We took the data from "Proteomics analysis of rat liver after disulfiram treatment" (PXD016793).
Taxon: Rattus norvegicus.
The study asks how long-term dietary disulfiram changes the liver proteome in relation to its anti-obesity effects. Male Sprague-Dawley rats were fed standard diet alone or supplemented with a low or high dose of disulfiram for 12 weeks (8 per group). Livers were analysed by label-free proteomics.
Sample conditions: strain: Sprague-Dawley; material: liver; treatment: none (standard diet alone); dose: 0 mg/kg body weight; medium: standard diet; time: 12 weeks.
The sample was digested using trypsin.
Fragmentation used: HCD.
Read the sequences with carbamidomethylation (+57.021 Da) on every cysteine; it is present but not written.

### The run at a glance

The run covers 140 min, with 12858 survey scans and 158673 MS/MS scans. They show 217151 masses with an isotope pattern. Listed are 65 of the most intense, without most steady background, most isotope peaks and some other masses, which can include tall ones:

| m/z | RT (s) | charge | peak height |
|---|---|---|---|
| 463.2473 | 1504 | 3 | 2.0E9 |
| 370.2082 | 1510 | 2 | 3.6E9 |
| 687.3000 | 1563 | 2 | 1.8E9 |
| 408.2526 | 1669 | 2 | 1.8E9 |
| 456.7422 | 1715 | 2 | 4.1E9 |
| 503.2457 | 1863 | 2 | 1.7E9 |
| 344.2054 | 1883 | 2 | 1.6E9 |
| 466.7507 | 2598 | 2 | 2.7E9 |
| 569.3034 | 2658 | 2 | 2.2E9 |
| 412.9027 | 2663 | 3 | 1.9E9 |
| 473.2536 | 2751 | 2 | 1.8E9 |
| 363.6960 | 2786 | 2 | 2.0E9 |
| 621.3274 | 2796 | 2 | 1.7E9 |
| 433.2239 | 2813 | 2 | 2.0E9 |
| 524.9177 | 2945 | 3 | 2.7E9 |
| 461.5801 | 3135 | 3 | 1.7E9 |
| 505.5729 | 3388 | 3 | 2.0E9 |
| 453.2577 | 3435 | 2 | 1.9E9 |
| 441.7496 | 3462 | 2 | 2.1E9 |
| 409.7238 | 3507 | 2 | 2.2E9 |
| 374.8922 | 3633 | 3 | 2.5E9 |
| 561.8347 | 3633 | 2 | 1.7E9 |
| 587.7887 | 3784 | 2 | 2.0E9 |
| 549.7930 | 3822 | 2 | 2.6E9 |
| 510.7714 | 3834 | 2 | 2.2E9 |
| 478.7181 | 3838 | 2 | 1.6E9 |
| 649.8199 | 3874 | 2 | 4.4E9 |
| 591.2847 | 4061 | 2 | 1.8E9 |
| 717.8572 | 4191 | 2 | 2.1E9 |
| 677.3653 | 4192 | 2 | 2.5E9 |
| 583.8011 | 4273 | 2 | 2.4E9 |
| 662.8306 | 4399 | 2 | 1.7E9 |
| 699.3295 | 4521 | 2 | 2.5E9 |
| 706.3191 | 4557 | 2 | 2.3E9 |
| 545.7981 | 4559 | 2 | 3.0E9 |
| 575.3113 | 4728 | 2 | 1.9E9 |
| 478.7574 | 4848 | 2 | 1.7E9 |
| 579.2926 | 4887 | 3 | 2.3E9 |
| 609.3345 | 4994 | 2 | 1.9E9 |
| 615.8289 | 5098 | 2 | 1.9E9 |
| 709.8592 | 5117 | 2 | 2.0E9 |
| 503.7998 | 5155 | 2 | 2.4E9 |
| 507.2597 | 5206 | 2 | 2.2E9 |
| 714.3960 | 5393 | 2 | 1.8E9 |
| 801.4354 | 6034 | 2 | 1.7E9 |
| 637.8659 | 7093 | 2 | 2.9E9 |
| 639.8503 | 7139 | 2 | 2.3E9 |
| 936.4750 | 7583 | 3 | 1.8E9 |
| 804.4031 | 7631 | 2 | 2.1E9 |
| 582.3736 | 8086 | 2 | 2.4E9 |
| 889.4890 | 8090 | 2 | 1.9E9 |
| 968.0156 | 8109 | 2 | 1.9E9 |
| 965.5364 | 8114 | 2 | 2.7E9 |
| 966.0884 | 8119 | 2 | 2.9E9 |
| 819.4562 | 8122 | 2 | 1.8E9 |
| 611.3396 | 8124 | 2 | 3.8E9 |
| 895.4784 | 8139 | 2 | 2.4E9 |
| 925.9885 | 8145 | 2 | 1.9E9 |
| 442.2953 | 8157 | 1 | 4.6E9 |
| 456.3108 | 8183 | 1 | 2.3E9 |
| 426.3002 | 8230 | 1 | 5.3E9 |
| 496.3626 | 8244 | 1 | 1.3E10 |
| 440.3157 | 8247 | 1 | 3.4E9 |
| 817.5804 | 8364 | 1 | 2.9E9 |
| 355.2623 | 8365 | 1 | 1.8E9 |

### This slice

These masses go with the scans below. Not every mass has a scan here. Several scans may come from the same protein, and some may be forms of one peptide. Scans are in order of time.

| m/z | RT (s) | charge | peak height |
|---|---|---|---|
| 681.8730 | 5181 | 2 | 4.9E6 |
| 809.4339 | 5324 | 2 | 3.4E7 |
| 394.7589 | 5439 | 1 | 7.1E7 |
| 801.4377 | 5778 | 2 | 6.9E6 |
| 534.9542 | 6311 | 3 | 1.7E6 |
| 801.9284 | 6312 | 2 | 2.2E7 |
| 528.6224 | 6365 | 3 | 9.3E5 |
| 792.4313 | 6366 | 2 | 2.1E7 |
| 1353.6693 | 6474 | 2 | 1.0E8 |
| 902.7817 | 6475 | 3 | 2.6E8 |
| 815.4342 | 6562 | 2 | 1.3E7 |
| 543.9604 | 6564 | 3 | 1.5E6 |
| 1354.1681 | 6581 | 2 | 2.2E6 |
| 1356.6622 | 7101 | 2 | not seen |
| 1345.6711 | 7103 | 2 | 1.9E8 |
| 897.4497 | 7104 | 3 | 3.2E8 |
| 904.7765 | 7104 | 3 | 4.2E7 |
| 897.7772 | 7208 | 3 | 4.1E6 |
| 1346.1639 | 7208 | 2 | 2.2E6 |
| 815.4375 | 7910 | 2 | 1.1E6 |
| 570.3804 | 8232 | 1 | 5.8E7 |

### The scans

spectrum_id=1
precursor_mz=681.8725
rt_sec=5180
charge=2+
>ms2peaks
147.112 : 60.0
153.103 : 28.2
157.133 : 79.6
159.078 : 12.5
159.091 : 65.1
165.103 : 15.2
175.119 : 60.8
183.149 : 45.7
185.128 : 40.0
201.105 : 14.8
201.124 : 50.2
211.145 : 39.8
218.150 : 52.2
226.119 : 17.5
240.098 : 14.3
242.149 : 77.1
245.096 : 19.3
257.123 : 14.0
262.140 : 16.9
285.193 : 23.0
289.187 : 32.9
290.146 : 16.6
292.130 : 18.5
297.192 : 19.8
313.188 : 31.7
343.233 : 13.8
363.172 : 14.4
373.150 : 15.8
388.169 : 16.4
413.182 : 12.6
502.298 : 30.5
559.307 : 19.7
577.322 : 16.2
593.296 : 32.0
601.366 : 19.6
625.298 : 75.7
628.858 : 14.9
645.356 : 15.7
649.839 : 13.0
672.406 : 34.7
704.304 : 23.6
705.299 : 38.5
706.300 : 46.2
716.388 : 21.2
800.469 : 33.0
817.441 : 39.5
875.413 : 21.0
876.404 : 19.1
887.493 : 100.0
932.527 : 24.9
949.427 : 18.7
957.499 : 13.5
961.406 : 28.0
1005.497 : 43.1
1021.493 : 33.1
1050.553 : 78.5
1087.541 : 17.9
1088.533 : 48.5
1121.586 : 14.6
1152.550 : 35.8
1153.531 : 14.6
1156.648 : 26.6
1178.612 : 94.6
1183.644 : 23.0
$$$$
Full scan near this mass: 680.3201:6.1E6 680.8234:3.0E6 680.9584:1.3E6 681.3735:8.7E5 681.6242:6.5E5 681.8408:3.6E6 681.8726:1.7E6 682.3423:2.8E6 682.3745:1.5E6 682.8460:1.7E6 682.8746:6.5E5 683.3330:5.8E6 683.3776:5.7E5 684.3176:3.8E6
Peptide matches:
1) AIGAYSQAVLVDR - 0.99
Source protein: 2-iminobutanoate/2-iminopropanoate deaminase (Rida, P52759)
Peak assignments:
887.49 y8
1178.61 y11
157.13 a2
1050.55 y9
242.15 b3
175.12 y1
185.13 b2
672.41 y6
800.47 y7
313.19 b4
502.30 y4
285.19 a4
601.37 y5
292.13 internal GAY
290.15 y2
1121.59 y10
957.50 b10-NH3

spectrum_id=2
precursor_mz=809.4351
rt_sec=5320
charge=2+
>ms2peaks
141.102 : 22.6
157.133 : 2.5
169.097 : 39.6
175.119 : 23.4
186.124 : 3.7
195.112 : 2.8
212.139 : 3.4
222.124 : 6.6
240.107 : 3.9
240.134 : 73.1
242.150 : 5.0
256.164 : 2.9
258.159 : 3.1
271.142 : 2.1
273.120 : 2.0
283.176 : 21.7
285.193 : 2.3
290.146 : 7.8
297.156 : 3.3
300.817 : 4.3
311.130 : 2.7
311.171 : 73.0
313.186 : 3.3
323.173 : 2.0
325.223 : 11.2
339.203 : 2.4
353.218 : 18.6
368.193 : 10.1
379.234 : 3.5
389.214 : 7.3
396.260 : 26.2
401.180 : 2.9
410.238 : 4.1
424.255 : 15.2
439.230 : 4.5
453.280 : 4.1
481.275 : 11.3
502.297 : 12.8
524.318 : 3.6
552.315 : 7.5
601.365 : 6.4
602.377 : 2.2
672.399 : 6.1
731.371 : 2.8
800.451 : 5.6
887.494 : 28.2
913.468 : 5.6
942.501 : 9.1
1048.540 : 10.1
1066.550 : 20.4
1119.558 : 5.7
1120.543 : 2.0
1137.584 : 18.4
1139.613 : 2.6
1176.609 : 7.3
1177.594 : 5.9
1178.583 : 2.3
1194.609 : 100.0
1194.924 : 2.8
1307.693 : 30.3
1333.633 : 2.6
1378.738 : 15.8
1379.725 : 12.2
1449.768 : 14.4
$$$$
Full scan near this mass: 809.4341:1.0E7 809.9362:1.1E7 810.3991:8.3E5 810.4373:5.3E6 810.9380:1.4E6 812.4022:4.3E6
Peptide matches: not identified

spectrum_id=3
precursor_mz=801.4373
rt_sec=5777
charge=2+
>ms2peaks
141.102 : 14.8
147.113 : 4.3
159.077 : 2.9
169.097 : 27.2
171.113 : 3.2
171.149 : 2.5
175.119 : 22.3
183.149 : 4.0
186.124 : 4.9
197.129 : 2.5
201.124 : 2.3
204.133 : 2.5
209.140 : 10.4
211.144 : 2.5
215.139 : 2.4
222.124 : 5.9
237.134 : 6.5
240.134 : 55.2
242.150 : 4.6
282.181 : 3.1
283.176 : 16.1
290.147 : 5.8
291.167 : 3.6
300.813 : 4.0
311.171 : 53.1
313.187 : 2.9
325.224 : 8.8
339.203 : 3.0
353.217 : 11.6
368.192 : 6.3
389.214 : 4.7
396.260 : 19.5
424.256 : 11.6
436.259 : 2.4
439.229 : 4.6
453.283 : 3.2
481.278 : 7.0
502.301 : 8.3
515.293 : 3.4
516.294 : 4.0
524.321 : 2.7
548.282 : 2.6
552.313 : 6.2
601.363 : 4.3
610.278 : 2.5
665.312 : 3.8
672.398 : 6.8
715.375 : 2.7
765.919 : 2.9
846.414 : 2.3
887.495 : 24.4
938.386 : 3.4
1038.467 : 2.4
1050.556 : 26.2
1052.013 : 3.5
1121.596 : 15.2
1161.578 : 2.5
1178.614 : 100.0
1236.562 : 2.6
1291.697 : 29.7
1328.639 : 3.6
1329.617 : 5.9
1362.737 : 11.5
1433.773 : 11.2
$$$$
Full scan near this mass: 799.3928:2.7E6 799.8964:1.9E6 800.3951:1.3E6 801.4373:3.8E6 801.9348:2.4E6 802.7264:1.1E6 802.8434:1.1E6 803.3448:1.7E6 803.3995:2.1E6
Against scan 1, this peptide measures about 239.13 Da heavier. Recurring here: scan 1's y2, y4, y5, y6, y8, y9, y10 and y11. Moved by the same mass: scan 1's b2 to 424.26 (b5 here), b3 to 481.28 (b6 here), b4 to 552.31 (b7 here).
Peptide matches:
1) APAAIGAYSQAVLVDR - 0.99
Source protein: 2-iminobutanoate/2-iminopropanoate deaminase (Rida, P52759)
Peak assignments:
1178.61 y11
240.13 b3
311.17 b4
1291.70 y12
169.10 b2
1050.56 y9
887.50 y8
175.12 y1
396.26 a5
283.18 a4
1121.60 y10
141.10 a2
424.26 b5
353.22 internal PAAI
1362.74 y13
1433.77 y14
502.30 y4
481.28 b6
672.40 y6
552.31 b7
222.12 b3-H2O
290.15 y2
389.21 y3
242.15 internal AIG
601.36 y5
171.11 internal IG
453.28 a6
313.19 internal AAIG
765.92 y15²⁺
715.38 b8
524.32 a7
1161.58 y11-NH3

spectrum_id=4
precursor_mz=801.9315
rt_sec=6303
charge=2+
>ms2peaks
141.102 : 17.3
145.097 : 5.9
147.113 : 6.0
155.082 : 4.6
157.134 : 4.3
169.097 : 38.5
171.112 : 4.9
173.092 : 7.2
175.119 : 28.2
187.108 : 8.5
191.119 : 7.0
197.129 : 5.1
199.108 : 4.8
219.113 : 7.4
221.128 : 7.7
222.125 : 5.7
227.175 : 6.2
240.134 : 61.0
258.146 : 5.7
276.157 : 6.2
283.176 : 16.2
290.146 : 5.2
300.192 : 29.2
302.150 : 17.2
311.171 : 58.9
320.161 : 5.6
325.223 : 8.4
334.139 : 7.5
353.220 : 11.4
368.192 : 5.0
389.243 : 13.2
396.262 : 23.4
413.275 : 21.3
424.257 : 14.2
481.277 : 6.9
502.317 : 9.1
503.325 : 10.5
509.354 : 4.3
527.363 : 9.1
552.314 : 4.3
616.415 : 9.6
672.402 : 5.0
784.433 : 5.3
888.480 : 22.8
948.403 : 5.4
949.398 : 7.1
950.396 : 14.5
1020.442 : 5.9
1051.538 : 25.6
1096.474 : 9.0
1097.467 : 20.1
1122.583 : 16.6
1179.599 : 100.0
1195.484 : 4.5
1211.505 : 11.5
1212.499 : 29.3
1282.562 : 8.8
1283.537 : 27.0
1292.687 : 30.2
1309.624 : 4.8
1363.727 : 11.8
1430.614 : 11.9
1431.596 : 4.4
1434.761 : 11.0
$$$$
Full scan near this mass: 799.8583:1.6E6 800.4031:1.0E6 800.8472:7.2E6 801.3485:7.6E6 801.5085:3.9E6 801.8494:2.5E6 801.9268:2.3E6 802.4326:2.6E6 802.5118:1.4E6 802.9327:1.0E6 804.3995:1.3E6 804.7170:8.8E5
Against scan 3, this peptide measures about 0.99 Da heavier. The peaks in common include that scan's b3, b4, b5, b6, b7, y1, y2 and y6. Moved by the same mass: that scan's y8 to 888.48, y9 to 1051.54, y10 to 1122.58, y11 to 1179.60, y12 to 1292.69.
Peptide matches:
1) APAAIGAYSQ(deam)AVLVDR - 0.95
Source protein: 2-iminobutanoate/2-iminopropanoate deaminase (Rida, P52759)
Peak assignments:
1179.60 y11
240.13 b3
311.17 b4
169.10 b2
1292.69 y12
175.12 y1
1051.54 y9
396.26 a5
888.48 y8
141.10 a2
1122.58 y10
283.18 a4
424.26 b5
1363.73 y13
353.22 internal PAAI
1434.76 y14
481.28 b6
222.13 b3-H2O
290.15 y2
672.40 y6
171.11 internal IG
552.31 b7

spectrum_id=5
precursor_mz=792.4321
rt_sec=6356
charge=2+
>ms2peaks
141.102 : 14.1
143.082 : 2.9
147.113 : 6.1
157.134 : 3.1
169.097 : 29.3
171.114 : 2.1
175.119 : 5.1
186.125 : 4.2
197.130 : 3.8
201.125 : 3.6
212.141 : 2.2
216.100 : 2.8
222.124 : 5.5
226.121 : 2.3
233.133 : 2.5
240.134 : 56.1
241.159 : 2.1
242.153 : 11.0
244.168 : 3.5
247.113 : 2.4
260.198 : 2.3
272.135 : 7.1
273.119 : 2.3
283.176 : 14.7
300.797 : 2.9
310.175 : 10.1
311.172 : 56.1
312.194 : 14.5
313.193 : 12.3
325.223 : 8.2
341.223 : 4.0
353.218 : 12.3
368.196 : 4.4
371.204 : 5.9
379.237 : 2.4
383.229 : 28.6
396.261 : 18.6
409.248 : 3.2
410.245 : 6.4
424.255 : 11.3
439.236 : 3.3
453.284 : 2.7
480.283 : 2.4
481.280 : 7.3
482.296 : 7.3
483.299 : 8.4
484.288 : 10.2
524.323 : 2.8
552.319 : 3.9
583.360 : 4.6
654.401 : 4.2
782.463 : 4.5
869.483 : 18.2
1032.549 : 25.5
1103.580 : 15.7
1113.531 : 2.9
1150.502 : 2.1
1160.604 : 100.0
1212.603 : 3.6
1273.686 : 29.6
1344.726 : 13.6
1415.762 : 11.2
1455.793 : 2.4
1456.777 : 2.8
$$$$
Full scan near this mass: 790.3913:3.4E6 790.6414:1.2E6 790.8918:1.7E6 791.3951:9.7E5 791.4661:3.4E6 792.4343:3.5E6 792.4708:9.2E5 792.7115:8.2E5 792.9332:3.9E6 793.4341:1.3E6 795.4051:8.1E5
Against scan 3, the neutral mass is about 18.01 Da lighter. The peaks in common include that scan's b2, b3, b4, b5, b6, b7 and y1. Shifted by that mass: that scan's y2 to 272.14, y3 to 371.20, y4 to 484.29, y5 to 583.36, y6 to 654.40.
Peptide matches:
1) APAAIGAYSQAVLVD(-h2o)R - 0.90
Source protein: 2-iminobutanoate/2-iminopropanoate deaminase (Rida, P52759)
Peak assignments:
1160.60 y11
311.17 b4
240.13 b3
1273.69 y12
169.10 b2
1032.55 y9
396.26 a5
869.48 y8
1103.58 y10
283.18 a4
141.10 a2
1344.73 y13
353.22 internal PAAI
424.26 b5
1415.76 y14
484.29 y4
310.18 internal LVD(-h2o)
481.28 b6
272.14 y2
371.20 y3
222.12 b3-H2O
175.12 y1
583.36 y5
654.40 y6
552.32 b7
409.25 internal VLVD(-h2o)
143.08 internal AA
524.32 a7
216.10 internal SQ
453.28 a6
212.14 a3
171.11 internal IG

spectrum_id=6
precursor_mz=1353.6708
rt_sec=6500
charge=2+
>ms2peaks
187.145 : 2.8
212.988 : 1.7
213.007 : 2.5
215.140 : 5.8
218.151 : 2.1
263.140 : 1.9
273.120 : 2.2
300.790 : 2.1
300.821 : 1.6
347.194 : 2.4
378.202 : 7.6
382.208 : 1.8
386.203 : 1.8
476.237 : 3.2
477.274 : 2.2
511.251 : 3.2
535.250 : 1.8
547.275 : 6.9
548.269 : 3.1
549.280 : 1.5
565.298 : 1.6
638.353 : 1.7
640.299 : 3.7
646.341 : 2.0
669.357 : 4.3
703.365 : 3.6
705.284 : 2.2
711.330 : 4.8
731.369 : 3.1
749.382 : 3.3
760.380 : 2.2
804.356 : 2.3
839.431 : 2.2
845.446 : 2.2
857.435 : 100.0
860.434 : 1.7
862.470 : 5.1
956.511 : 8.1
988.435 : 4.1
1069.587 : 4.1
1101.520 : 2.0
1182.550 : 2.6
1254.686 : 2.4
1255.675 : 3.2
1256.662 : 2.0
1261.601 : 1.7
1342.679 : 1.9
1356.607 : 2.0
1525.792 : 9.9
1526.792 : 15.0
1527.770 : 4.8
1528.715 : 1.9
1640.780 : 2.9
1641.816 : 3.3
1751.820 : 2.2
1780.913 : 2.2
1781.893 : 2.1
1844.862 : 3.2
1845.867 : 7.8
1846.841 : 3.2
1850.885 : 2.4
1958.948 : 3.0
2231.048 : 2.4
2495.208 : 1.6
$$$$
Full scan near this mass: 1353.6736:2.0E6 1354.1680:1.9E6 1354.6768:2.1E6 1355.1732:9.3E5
Peptide matches:
1) TIYVSGQIGM(ox)DPSSGQLVPGGVAEEAK - 0.99
Source protein: 2-iminobutanoate/2-iminopropanoate deaminase (Rida, P52759)
Peak assignments:
857.44 y9
1526.79 y16 M+1
1525.79 y16
956.51 y10
378.20 b3
547.28 y5
215.14 b2
862.47 b8
1069.59 y11
703.37 y7
749.38 b7
511.25 internal PGGVAE
1844.86 y19
476.24 y4
731.37 b7-H2O
187.15 a2
1254.69 y13
347.19 y3
839.43 y9-H2O
845.45 b8-NH3
477.27 b4
273.12 internal SGQ
760.38 y8
218.15 y2
646.34 y6
263.14 internal YV
386.20 internal SGQI
382.21 internal PGGVA
1261.60 b12-NH3

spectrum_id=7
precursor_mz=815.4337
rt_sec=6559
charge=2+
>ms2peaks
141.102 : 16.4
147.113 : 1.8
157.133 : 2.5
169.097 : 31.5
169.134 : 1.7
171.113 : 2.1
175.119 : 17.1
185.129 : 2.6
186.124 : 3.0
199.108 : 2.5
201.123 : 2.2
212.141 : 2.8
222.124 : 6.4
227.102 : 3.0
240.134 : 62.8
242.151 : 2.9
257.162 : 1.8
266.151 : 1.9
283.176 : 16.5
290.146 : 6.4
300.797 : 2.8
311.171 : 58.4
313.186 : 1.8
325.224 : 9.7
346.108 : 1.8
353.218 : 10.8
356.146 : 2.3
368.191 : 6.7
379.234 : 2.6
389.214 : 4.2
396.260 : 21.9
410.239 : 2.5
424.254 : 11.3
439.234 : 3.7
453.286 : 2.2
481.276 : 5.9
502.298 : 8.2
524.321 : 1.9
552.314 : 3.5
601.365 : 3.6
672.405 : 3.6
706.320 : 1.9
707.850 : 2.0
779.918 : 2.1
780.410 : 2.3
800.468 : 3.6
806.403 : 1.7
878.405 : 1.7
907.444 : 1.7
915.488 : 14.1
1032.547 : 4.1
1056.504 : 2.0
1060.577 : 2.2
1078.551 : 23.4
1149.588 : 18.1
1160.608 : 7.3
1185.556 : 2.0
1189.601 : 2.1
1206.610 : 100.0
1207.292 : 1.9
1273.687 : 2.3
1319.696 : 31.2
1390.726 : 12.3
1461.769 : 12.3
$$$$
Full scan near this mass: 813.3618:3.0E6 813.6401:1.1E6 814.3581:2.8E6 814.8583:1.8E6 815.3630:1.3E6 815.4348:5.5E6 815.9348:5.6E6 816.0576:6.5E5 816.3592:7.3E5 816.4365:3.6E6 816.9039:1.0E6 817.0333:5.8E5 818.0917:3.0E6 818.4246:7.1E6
Relative to scan 3, the neutral mass is about 27.99 Da heavier. The peaks in common include scan 3's b6, b7, y1, y2, y3, y4, y5 and y6. Shifted by that mass: scan 3's y8 to 915.49, y9 to 1078.55, y10 to 1149.59, y11 to 1206.61, y12 to 1319.70.
Peptide matches:
1) APAAIGAYS(fo)QAVLVDR - 0.90
Source protein: 2-iminobutanoate/2-iminopropanoate deaminase (Rida, P52759)
Peak assignments:
1206.61 y11
240.13 b3
311.17 b4
169.10 b2
1319.70 y12
1078.55 y9
396.26 a5
1149.59 y10
175.12 y1
283.18 a4
141.10 a2
915.49 y8
1461.77 y14
1390.73 y13
424.25 b5
353.22 internal PAAI
502.30 y4
290.15 y2
222.12 b3-H2O
481.28 b6
389.21 y3
672.41 y6
601.37 y5
800.47 y7
552.31 b7
242.15 internal AIG
212.14 a3
185.13 internal AI
157.13 internal AI-CO
410.24 internal PAAIG
171.11 internal IG
779.92 y15²⁺
524.32 a7
313.19 internal AAIG

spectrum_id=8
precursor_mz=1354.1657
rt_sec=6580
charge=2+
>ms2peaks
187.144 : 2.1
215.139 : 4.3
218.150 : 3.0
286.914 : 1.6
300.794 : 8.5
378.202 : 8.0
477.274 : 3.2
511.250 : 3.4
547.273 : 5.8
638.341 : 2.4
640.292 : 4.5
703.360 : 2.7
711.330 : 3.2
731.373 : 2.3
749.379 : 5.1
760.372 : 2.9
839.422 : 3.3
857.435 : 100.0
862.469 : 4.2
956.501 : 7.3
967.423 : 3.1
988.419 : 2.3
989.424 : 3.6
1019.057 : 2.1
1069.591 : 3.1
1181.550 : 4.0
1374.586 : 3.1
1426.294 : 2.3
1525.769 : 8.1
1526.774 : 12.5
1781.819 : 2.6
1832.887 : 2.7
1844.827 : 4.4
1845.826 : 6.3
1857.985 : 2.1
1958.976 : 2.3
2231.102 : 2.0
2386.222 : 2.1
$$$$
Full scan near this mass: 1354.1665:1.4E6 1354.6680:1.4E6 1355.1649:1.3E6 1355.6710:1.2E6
Compared with scan 6, this peptide measures about 0.99 Da heavier. The peaks in common include that scan's b8, y2, y5, y7, y8, y9, y10 and y11. Moved by the same mass: scan 6's y16 to 1526.77.
Peptide matches:
1) TIYVSGQIGM(ox)DPSSGQ(deam)LVPGGVAEEAK - 0.80
2) TIYVSGQIGM(ox)DPSSGQLVPGGVAEEAK selected as M+1 - 0.10
Source protein: 2-iminobutanoate/2-iminopropanoate deaminase (Rida, P52759)
Peak assignments, assuming the first:
857.44 y9
1526.77 y16
378.20 b3
956.50 y10
547.27 y5
749.38 b7
215.14 b2
862.47 b8
1181.55 b11
511.25 internal PGGVAE
839.42 y9-H2O
477.27 b4
1069.59 y11
218.15 y2
760.37 y8
703.36 y7
1832.89 b18-H2O
731.37 b7-H2O
187.14 a2

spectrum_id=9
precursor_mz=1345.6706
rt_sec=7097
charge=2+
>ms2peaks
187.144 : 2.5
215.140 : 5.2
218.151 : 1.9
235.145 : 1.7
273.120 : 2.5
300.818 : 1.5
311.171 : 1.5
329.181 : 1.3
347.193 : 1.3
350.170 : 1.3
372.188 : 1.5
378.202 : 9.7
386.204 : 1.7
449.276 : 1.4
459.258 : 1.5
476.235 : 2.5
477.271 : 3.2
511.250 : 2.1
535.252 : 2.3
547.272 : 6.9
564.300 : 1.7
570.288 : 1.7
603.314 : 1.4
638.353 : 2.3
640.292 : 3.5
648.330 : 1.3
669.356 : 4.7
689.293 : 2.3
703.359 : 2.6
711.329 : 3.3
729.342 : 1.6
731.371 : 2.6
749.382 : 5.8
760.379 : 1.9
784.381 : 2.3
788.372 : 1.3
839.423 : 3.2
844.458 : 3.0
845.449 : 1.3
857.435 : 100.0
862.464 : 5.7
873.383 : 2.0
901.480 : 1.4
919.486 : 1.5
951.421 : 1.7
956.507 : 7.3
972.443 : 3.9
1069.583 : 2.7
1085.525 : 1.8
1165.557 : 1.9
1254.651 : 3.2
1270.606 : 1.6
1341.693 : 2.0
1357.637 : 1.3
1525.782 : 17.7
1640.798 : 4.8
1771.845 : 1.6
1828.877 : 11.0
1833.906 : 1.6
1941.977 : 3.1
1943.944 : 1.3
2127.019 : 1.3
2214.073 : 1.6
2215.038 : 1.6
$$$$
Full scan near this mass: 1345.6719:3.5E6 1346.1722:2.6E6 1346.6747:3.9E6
Compared with scan 6, the neutral mass is about 16.00 Da lighter. The peaks in common include scan 6's y4, y5, y7, y8, y9, y10, y11 and y16. Moved by the same mass: scan 6's y19 to 1828.88.
Peptide matches:
1) TIYVSGQIGMDPSSGQLVPGGVAEEAK - 0.99
Source protein: 2-iminobutanoate/2-iminopropanoate deaminase (Rida, P52759)
Peak assignments:
857.44 y9
1525.78 y16
1828.88 y19
378.20 b3
956.51 y10
547.27 y5
749.38 b7
862.46 b8
215.14 b2
1640.80 y17
839.42 y9-H2O
1254.65 y13
477.27 b4
1941.98 y20
844.46 b8-H2O
1069.58 y11
731.37 b7-H2O
703.36 y7
187.14 a2
273.12 internal SGQ
476.24 y4
511.25 internal PGGVAE
1341.69 y14
760.38 y8
1165.56 b11
218.15 y2
386.20 internal SGQI
564.30 b5
570.29 internal PSSGQL
1833.91 b18
2214.07 y23
1771.85 y18
311.17 internal VPGG
372.19 internal VSGQ
459.26 b4-H2O
919.49 b9
603.31 b6-H2O
449.28 a4
901.48 b9-H2O
329.18 y3-H2O
347.19 y3
350.17 internal YVS
845.45 b8-NH3
2127.02 y22

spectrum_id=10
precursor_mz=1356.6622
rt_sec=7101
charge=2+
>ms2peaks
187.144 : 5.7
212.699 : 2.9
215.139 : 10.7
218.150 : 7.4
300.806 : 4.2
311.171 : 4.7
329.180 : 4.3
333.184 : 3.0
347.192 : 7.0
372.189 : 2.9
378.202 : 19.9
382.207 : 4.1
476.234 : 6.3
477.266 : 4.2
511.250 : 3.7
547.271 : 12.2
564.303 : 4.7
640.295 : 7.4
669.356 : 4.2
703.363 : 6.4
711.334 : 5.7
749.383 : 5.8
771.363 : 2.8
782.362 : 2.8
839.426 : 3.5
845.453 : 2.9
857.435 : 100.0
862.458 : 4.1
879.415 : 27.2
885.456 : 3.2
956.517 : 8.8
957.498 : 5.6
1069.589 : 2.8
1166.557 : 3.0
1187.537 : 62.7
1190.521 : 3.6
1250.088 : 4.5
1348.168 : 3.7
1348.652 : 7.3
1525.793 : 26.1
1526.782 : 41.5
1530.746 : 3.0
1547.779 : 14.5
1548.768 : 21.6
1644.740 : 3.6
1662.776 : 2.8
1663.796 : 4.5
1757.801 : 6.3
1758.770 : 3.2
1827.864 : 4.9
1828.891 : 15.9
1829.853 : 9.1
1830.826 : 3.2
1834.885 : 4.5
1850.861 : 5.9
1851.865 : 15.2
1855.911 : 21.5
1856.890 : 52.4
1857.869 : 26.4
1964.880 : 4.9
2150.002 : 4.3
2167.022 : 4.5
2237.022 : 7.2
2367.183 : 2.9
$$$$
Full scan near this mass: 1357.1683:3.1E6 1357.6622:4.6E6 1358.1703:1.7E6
Against scan 9, the neutral mass is about 21.98 Da heavier. The peaks in common include that scan's y2, y3, y4, y5, y7, y9, y11 and y16. Shifted by that mass: that scan's b11 to 1187.54, y19 to 1850.86.
Peptide matches:
1) TIYVSGQIGMDPSSGQLVPGGVAEEAK plus a sodium ion in place of a proton (+21.982 Da), site not determined - 0.90
Source protein: 2-iminobutanoate/2-iminopropanoate deaminase (Rida, P52759)
Peak assignments:
857.44 y9
1187.54 b11
1525.79 y16
378.20 b3
547.27 y5
215.14 b2
218.15 y2
347.19 y3
703.36 y7
476.23 y4
1850.86 y19
749.38 b7
187.14 a2
311.17 internal VPGG
564.30 b5
329.18 y3-H2O
477.27 b4
862.46 b8
382.21 internal PGGVA
511.25 internal PGGVAE
839.43 y9-H2O
372.19 internal VSGQ
1069.59 y11

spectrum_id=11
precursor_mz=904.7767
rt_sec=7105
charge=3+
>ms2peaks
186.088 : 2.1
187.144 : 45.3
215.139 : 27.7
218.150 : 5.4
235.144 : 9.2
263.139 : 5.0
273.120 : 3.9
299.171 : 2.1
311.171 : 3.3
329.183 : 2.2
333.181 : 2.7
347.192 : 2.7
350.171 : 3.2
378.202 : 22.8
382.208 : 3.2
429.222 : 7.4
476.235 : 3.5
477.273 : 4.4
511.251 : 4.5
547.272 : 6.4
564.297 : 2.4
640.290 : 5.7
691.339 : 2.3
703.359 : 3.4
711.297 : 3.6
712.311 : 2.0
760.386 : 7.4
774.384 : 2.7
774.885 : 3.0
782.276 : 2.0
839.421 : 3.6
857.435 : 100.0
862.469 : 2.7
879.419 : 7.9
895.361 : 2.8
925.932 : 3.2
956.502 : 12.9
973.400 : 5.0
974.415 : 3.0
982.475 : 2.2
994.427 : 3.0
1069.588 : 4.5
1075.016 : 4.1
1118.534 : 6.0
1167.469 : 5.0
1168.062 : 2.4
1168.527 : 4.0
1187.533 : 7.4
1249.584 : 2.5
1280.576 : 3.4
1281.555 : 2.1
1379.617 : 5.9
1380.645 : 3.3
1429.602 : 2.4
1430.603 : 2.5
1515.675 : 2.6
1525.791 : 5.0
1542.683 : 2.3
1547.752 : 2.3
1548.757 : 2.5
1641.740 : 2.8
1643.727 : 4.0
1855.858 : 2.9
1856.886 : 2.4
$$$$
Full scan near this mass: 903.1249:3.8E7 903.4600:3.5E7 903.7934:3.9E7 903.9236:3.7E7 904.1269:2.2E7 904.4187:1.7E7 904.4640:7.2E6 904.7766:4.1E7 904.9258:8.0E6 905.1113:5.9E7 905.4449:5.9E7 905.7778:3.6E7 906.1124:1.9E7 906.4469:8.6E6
The same neutral mass as scan 10, in a different charge state and at about the same time. Shared peaks include scan 10's y2, y3, y4, y5, y7, y9, y11 and y16.
Peptide matches:
1) TIYVSGQIGMDPSSGQLVPGGVAEEAK with a sodium ion in place of a proton (+21.982 Da); the site is not settled - 0.90
Source protein: 2-iminobutanoate/2-iminopropanoate deaminase (Rida, P52759)
Peak assignments:
857.44 y9
187.14 a2
215.14 b2
378.20 b3
956.50 y10
235.14 internal YV-CO
429.22 y9²⁺
1187.53 b11
760.39 y8
547.27 y5
1118.53 y23²⁺
218.15 y2
1525.79 y16
263.14 internal YV
511.25 internal PGGVAE
1069.59 y11
477.27 b4
1075.02 y22²⁺
1643.73 b16
273.12 internal SGQ
839.42 y9-H2O
476.24 y4
703.36 y7
311.17 internal VPGG
382.21 internal PGGVA
350.17 internal YVS
925.93 y19²⁺
862.47 b8
347.19 y3
1515.68 b15
1249.58 y25²⁺
564.30 b5
1168.06 y24²⁺
329.18 y3-H2O
982.48 y20²⁺
299.17 internal GQI
186.09 internal GQ

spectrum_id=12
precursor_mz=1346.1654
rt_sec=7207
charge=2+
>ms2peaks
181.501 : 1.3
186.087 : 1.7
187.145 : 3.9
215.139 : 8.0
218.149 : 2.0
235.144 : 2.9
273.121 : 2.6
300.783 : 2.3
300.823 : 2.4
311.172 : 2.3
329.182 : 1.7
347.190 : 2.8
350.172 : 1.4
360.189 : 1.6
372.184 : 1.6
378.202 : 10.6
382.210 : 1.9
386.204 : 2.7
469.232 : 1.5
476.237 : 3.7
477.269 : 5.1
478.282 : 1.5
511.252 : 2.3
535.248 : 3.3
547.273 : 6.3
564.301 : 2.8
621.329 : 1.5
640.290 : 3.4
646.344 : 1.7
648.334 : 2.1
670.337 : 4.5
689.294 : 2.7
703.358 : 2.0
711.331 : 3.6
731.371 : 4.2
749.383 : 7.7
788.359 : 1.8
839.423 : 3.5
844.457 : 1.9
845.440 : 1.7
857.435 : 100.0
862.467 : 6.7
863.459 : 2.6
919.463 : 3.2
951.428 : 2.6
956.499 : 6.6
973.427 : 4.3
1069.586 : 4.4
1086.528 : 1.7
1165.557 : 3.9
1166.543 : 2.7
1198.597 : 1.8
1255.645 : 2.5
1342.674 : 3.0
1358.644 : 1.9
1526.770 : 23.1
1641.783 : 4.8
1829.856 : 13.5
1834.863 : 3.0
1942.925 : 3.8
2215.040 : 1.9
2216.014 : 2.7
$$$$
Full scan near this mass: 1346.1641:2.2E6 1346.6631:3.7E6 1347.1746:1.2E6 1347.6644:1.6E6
Compared with scan 9, the neutral mass is about 0.99 Da heavier. The peaks in common include scan 9's y2, y3, y4, y5, y7, y9, y10 and y11. Shifted by that mass: that scan's b18 to 1834.86, y13 to 1255.65, y14 to 1342.67, y16 to 1526.77, y17 to 1641.78.
Peptide matches:
1) TIYVSGQIGMDPSSGQ(deam)LVPGGVAEEAK - 0.98
Source protein: 2-iminobutanoate/2-iminopropanoate deaminase (Rida, P52759)
Peak assignments:
857.44 y9
1526.77 y16
1829.86 y19
378.20 b3
215.14 b2
749.38 b7
862.47 b8
956.50 y10
547.27 y5
477.27 b4
1641.78 y17
1069.59 y11
731.37 b7-H2O
187.15 a2
1165.56 b11
1942.93 y20
476.24 y4
839.42 y9-H2O
1342.67 y14
1834.86 b18
347.19 y3
564.30 b5
386.20 internal SGQI
273.12 internal SGQ
1255.65 y13
311.17 internal VPGG
511.25 internal PGGVAE
703.36 y7
218.15 y2
382.21 internal PGGVA
2215.04 y23
844.46 b8-H2O
329.18 y3-H2O
186.09 internal GQ
845.44 b8-NH3
646.34 y6
360.19 b3-H2O
372.18 internal VSGQ
621.33 b6
350.17 internal YVS

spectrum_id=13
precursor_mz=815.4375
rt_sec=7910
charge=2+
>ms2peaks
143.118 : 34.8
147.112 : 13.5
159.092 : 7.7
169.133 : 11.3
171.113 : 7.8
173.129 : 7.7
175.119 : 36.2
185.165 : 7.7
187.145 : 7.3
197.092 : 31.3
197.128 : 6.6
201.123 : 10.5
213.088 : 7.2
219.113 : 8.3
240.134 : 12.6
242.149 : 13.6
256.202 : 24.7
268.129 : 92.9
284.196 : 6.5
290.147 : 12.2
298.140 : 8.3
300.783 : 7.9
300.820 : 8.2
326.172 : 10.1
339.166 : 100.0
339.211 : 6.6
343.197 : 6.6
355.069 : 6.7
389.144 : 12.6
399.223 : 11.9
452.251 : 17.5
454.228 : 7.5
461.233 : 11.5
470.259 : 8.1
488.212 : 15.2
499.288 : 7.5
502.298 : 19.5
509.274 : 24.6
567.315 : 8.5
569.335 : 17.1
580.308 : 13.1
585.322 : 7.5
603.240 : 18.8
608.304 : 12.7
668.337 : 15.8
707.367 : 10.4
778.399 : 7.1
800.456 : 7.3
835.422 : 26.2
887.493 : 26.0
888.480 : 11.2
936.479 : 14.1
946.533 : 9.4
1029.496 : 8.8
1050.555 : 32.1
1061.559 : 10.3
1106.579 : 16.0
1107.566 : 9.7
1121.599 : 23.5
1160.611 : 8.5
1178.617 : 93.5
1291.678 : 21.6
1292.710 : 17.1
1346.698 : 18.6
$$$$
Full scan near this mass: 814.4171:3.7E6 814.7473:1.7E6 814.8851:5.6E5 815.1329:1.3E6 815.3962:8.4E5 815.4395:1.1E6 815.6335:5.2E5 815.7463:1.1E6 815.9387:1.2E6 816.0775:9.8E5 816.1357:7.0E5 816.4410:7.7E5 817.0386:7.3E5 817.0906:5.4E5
The same precursor as scan 7, but 23 min later. A modification may sit on another residue here, which would move the fragments between the two sites. Shared peaks include scan 7's y1, y2, y4 and y7.
Peptide matches:
1) (fo)-APAAIGAYSQAVLVDR - 0.90
Source protein: 2-iminobutanoate/2-iminopropanoate deaminase (Rida, P52759)
Peak assignments:
339.17 b4
1178.62 y11
268.13 b3
175.12 y1
143.12 internal IG-CO
1050.56 y9
197.09 b2
887.49 y8
509.27 b6
1121.60 y10
502.30 y4
452.25 b5
242.15 internal AIG
580.31 b7
240.13 a3
290.15 y2
1029.50 b11
1160.61 y11-H2O
171.11 internal IG
800.46 y7
284.20 internal AVL

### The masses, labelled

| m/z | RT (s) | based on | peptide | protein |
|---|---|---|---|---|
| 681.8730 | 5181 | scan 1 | AIGAYSQAVLVDR | Rida |
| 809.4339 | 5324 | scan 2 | unlabelled | - |
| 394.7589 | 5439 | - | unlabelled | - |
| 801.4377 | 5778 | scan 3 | APAAIGAYSQAVLVDR | Rida |
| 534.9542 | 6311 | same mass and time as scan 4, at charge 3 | APAAIGAYSQ(deam)AVLVDR | Rida |
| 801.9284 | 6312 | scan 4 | APAAIGAYSQ(deam)AVLVDR | Rida |
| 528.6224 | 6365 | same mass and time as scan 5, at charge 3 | APAAIGAYSQAVLVD(-h2o)R | Rida |
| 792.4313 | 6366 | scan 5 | APAAIGAYSQAVLVD(-h2o)R | Rida |
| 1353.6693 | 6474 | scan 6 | TIYVSGQIGM(ox)DPSSGQLVPGGVAEEAK | Rida |
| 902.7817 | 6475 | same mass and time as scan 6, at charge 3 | TIYVSGQIGM(ox)DPSSGQLVPGGVAEEAK | Rida |
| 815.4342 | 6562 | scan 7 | APAAIGAYS(fo)QAVLVDR | Rida |
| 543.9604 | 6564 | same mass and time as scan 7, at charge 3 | APAAIGAYS(fo)QAVLVDR | Rida |
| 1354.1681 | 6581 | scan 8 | TIYVSGQIGM(ox)DPSSGQ(deam)LVPGGVAEEAK (uncertain) | Rida |
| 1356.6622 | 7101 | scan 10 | TIYVSGQIGMDPSSGQLVPGGVAEEAK and a sodium ion in place of a proton (+21.982 Da), position not fixed by the fragments | Rida |
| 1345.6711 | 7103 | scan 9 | TIYVSGQIGMDPSSGQLVPGGVAEEAK | Rida |
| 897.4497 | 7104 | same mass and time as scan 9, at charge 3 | TIYVSGQIGMDPSSGQLVPGGVAEEAK | Rida |
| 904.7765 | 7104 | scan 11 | TIYVSGQIGMDPSSGQLVPGGVAEEAK with a sodium ion in place of a proton (+21.982 Da); the site is not settled | Rida |
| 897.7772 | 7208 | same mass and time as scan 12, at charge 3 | TIYVSGQIGMDPSSGQ(deam)LVPGGVAEEAK | Rida |
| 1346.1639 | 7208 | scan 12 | TIYVSGQIGMDPSSGQ(deam)LVPGGVAEEAK | Rida |
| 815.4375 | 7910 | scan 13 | (fo)-APAAIGAYSQAVLVDR | Rida |
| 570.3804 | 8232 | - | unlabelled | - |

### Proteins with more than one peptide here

- Scans 1, 3, 4, 5, 6, 7, 8, 9, 10, 11, 12 and 13: 3 peptides of 2-iminobutanoate/2-iminopropanoate deaminase (Rida, P52759). These scans cover residues 14-56 of its 137 residues.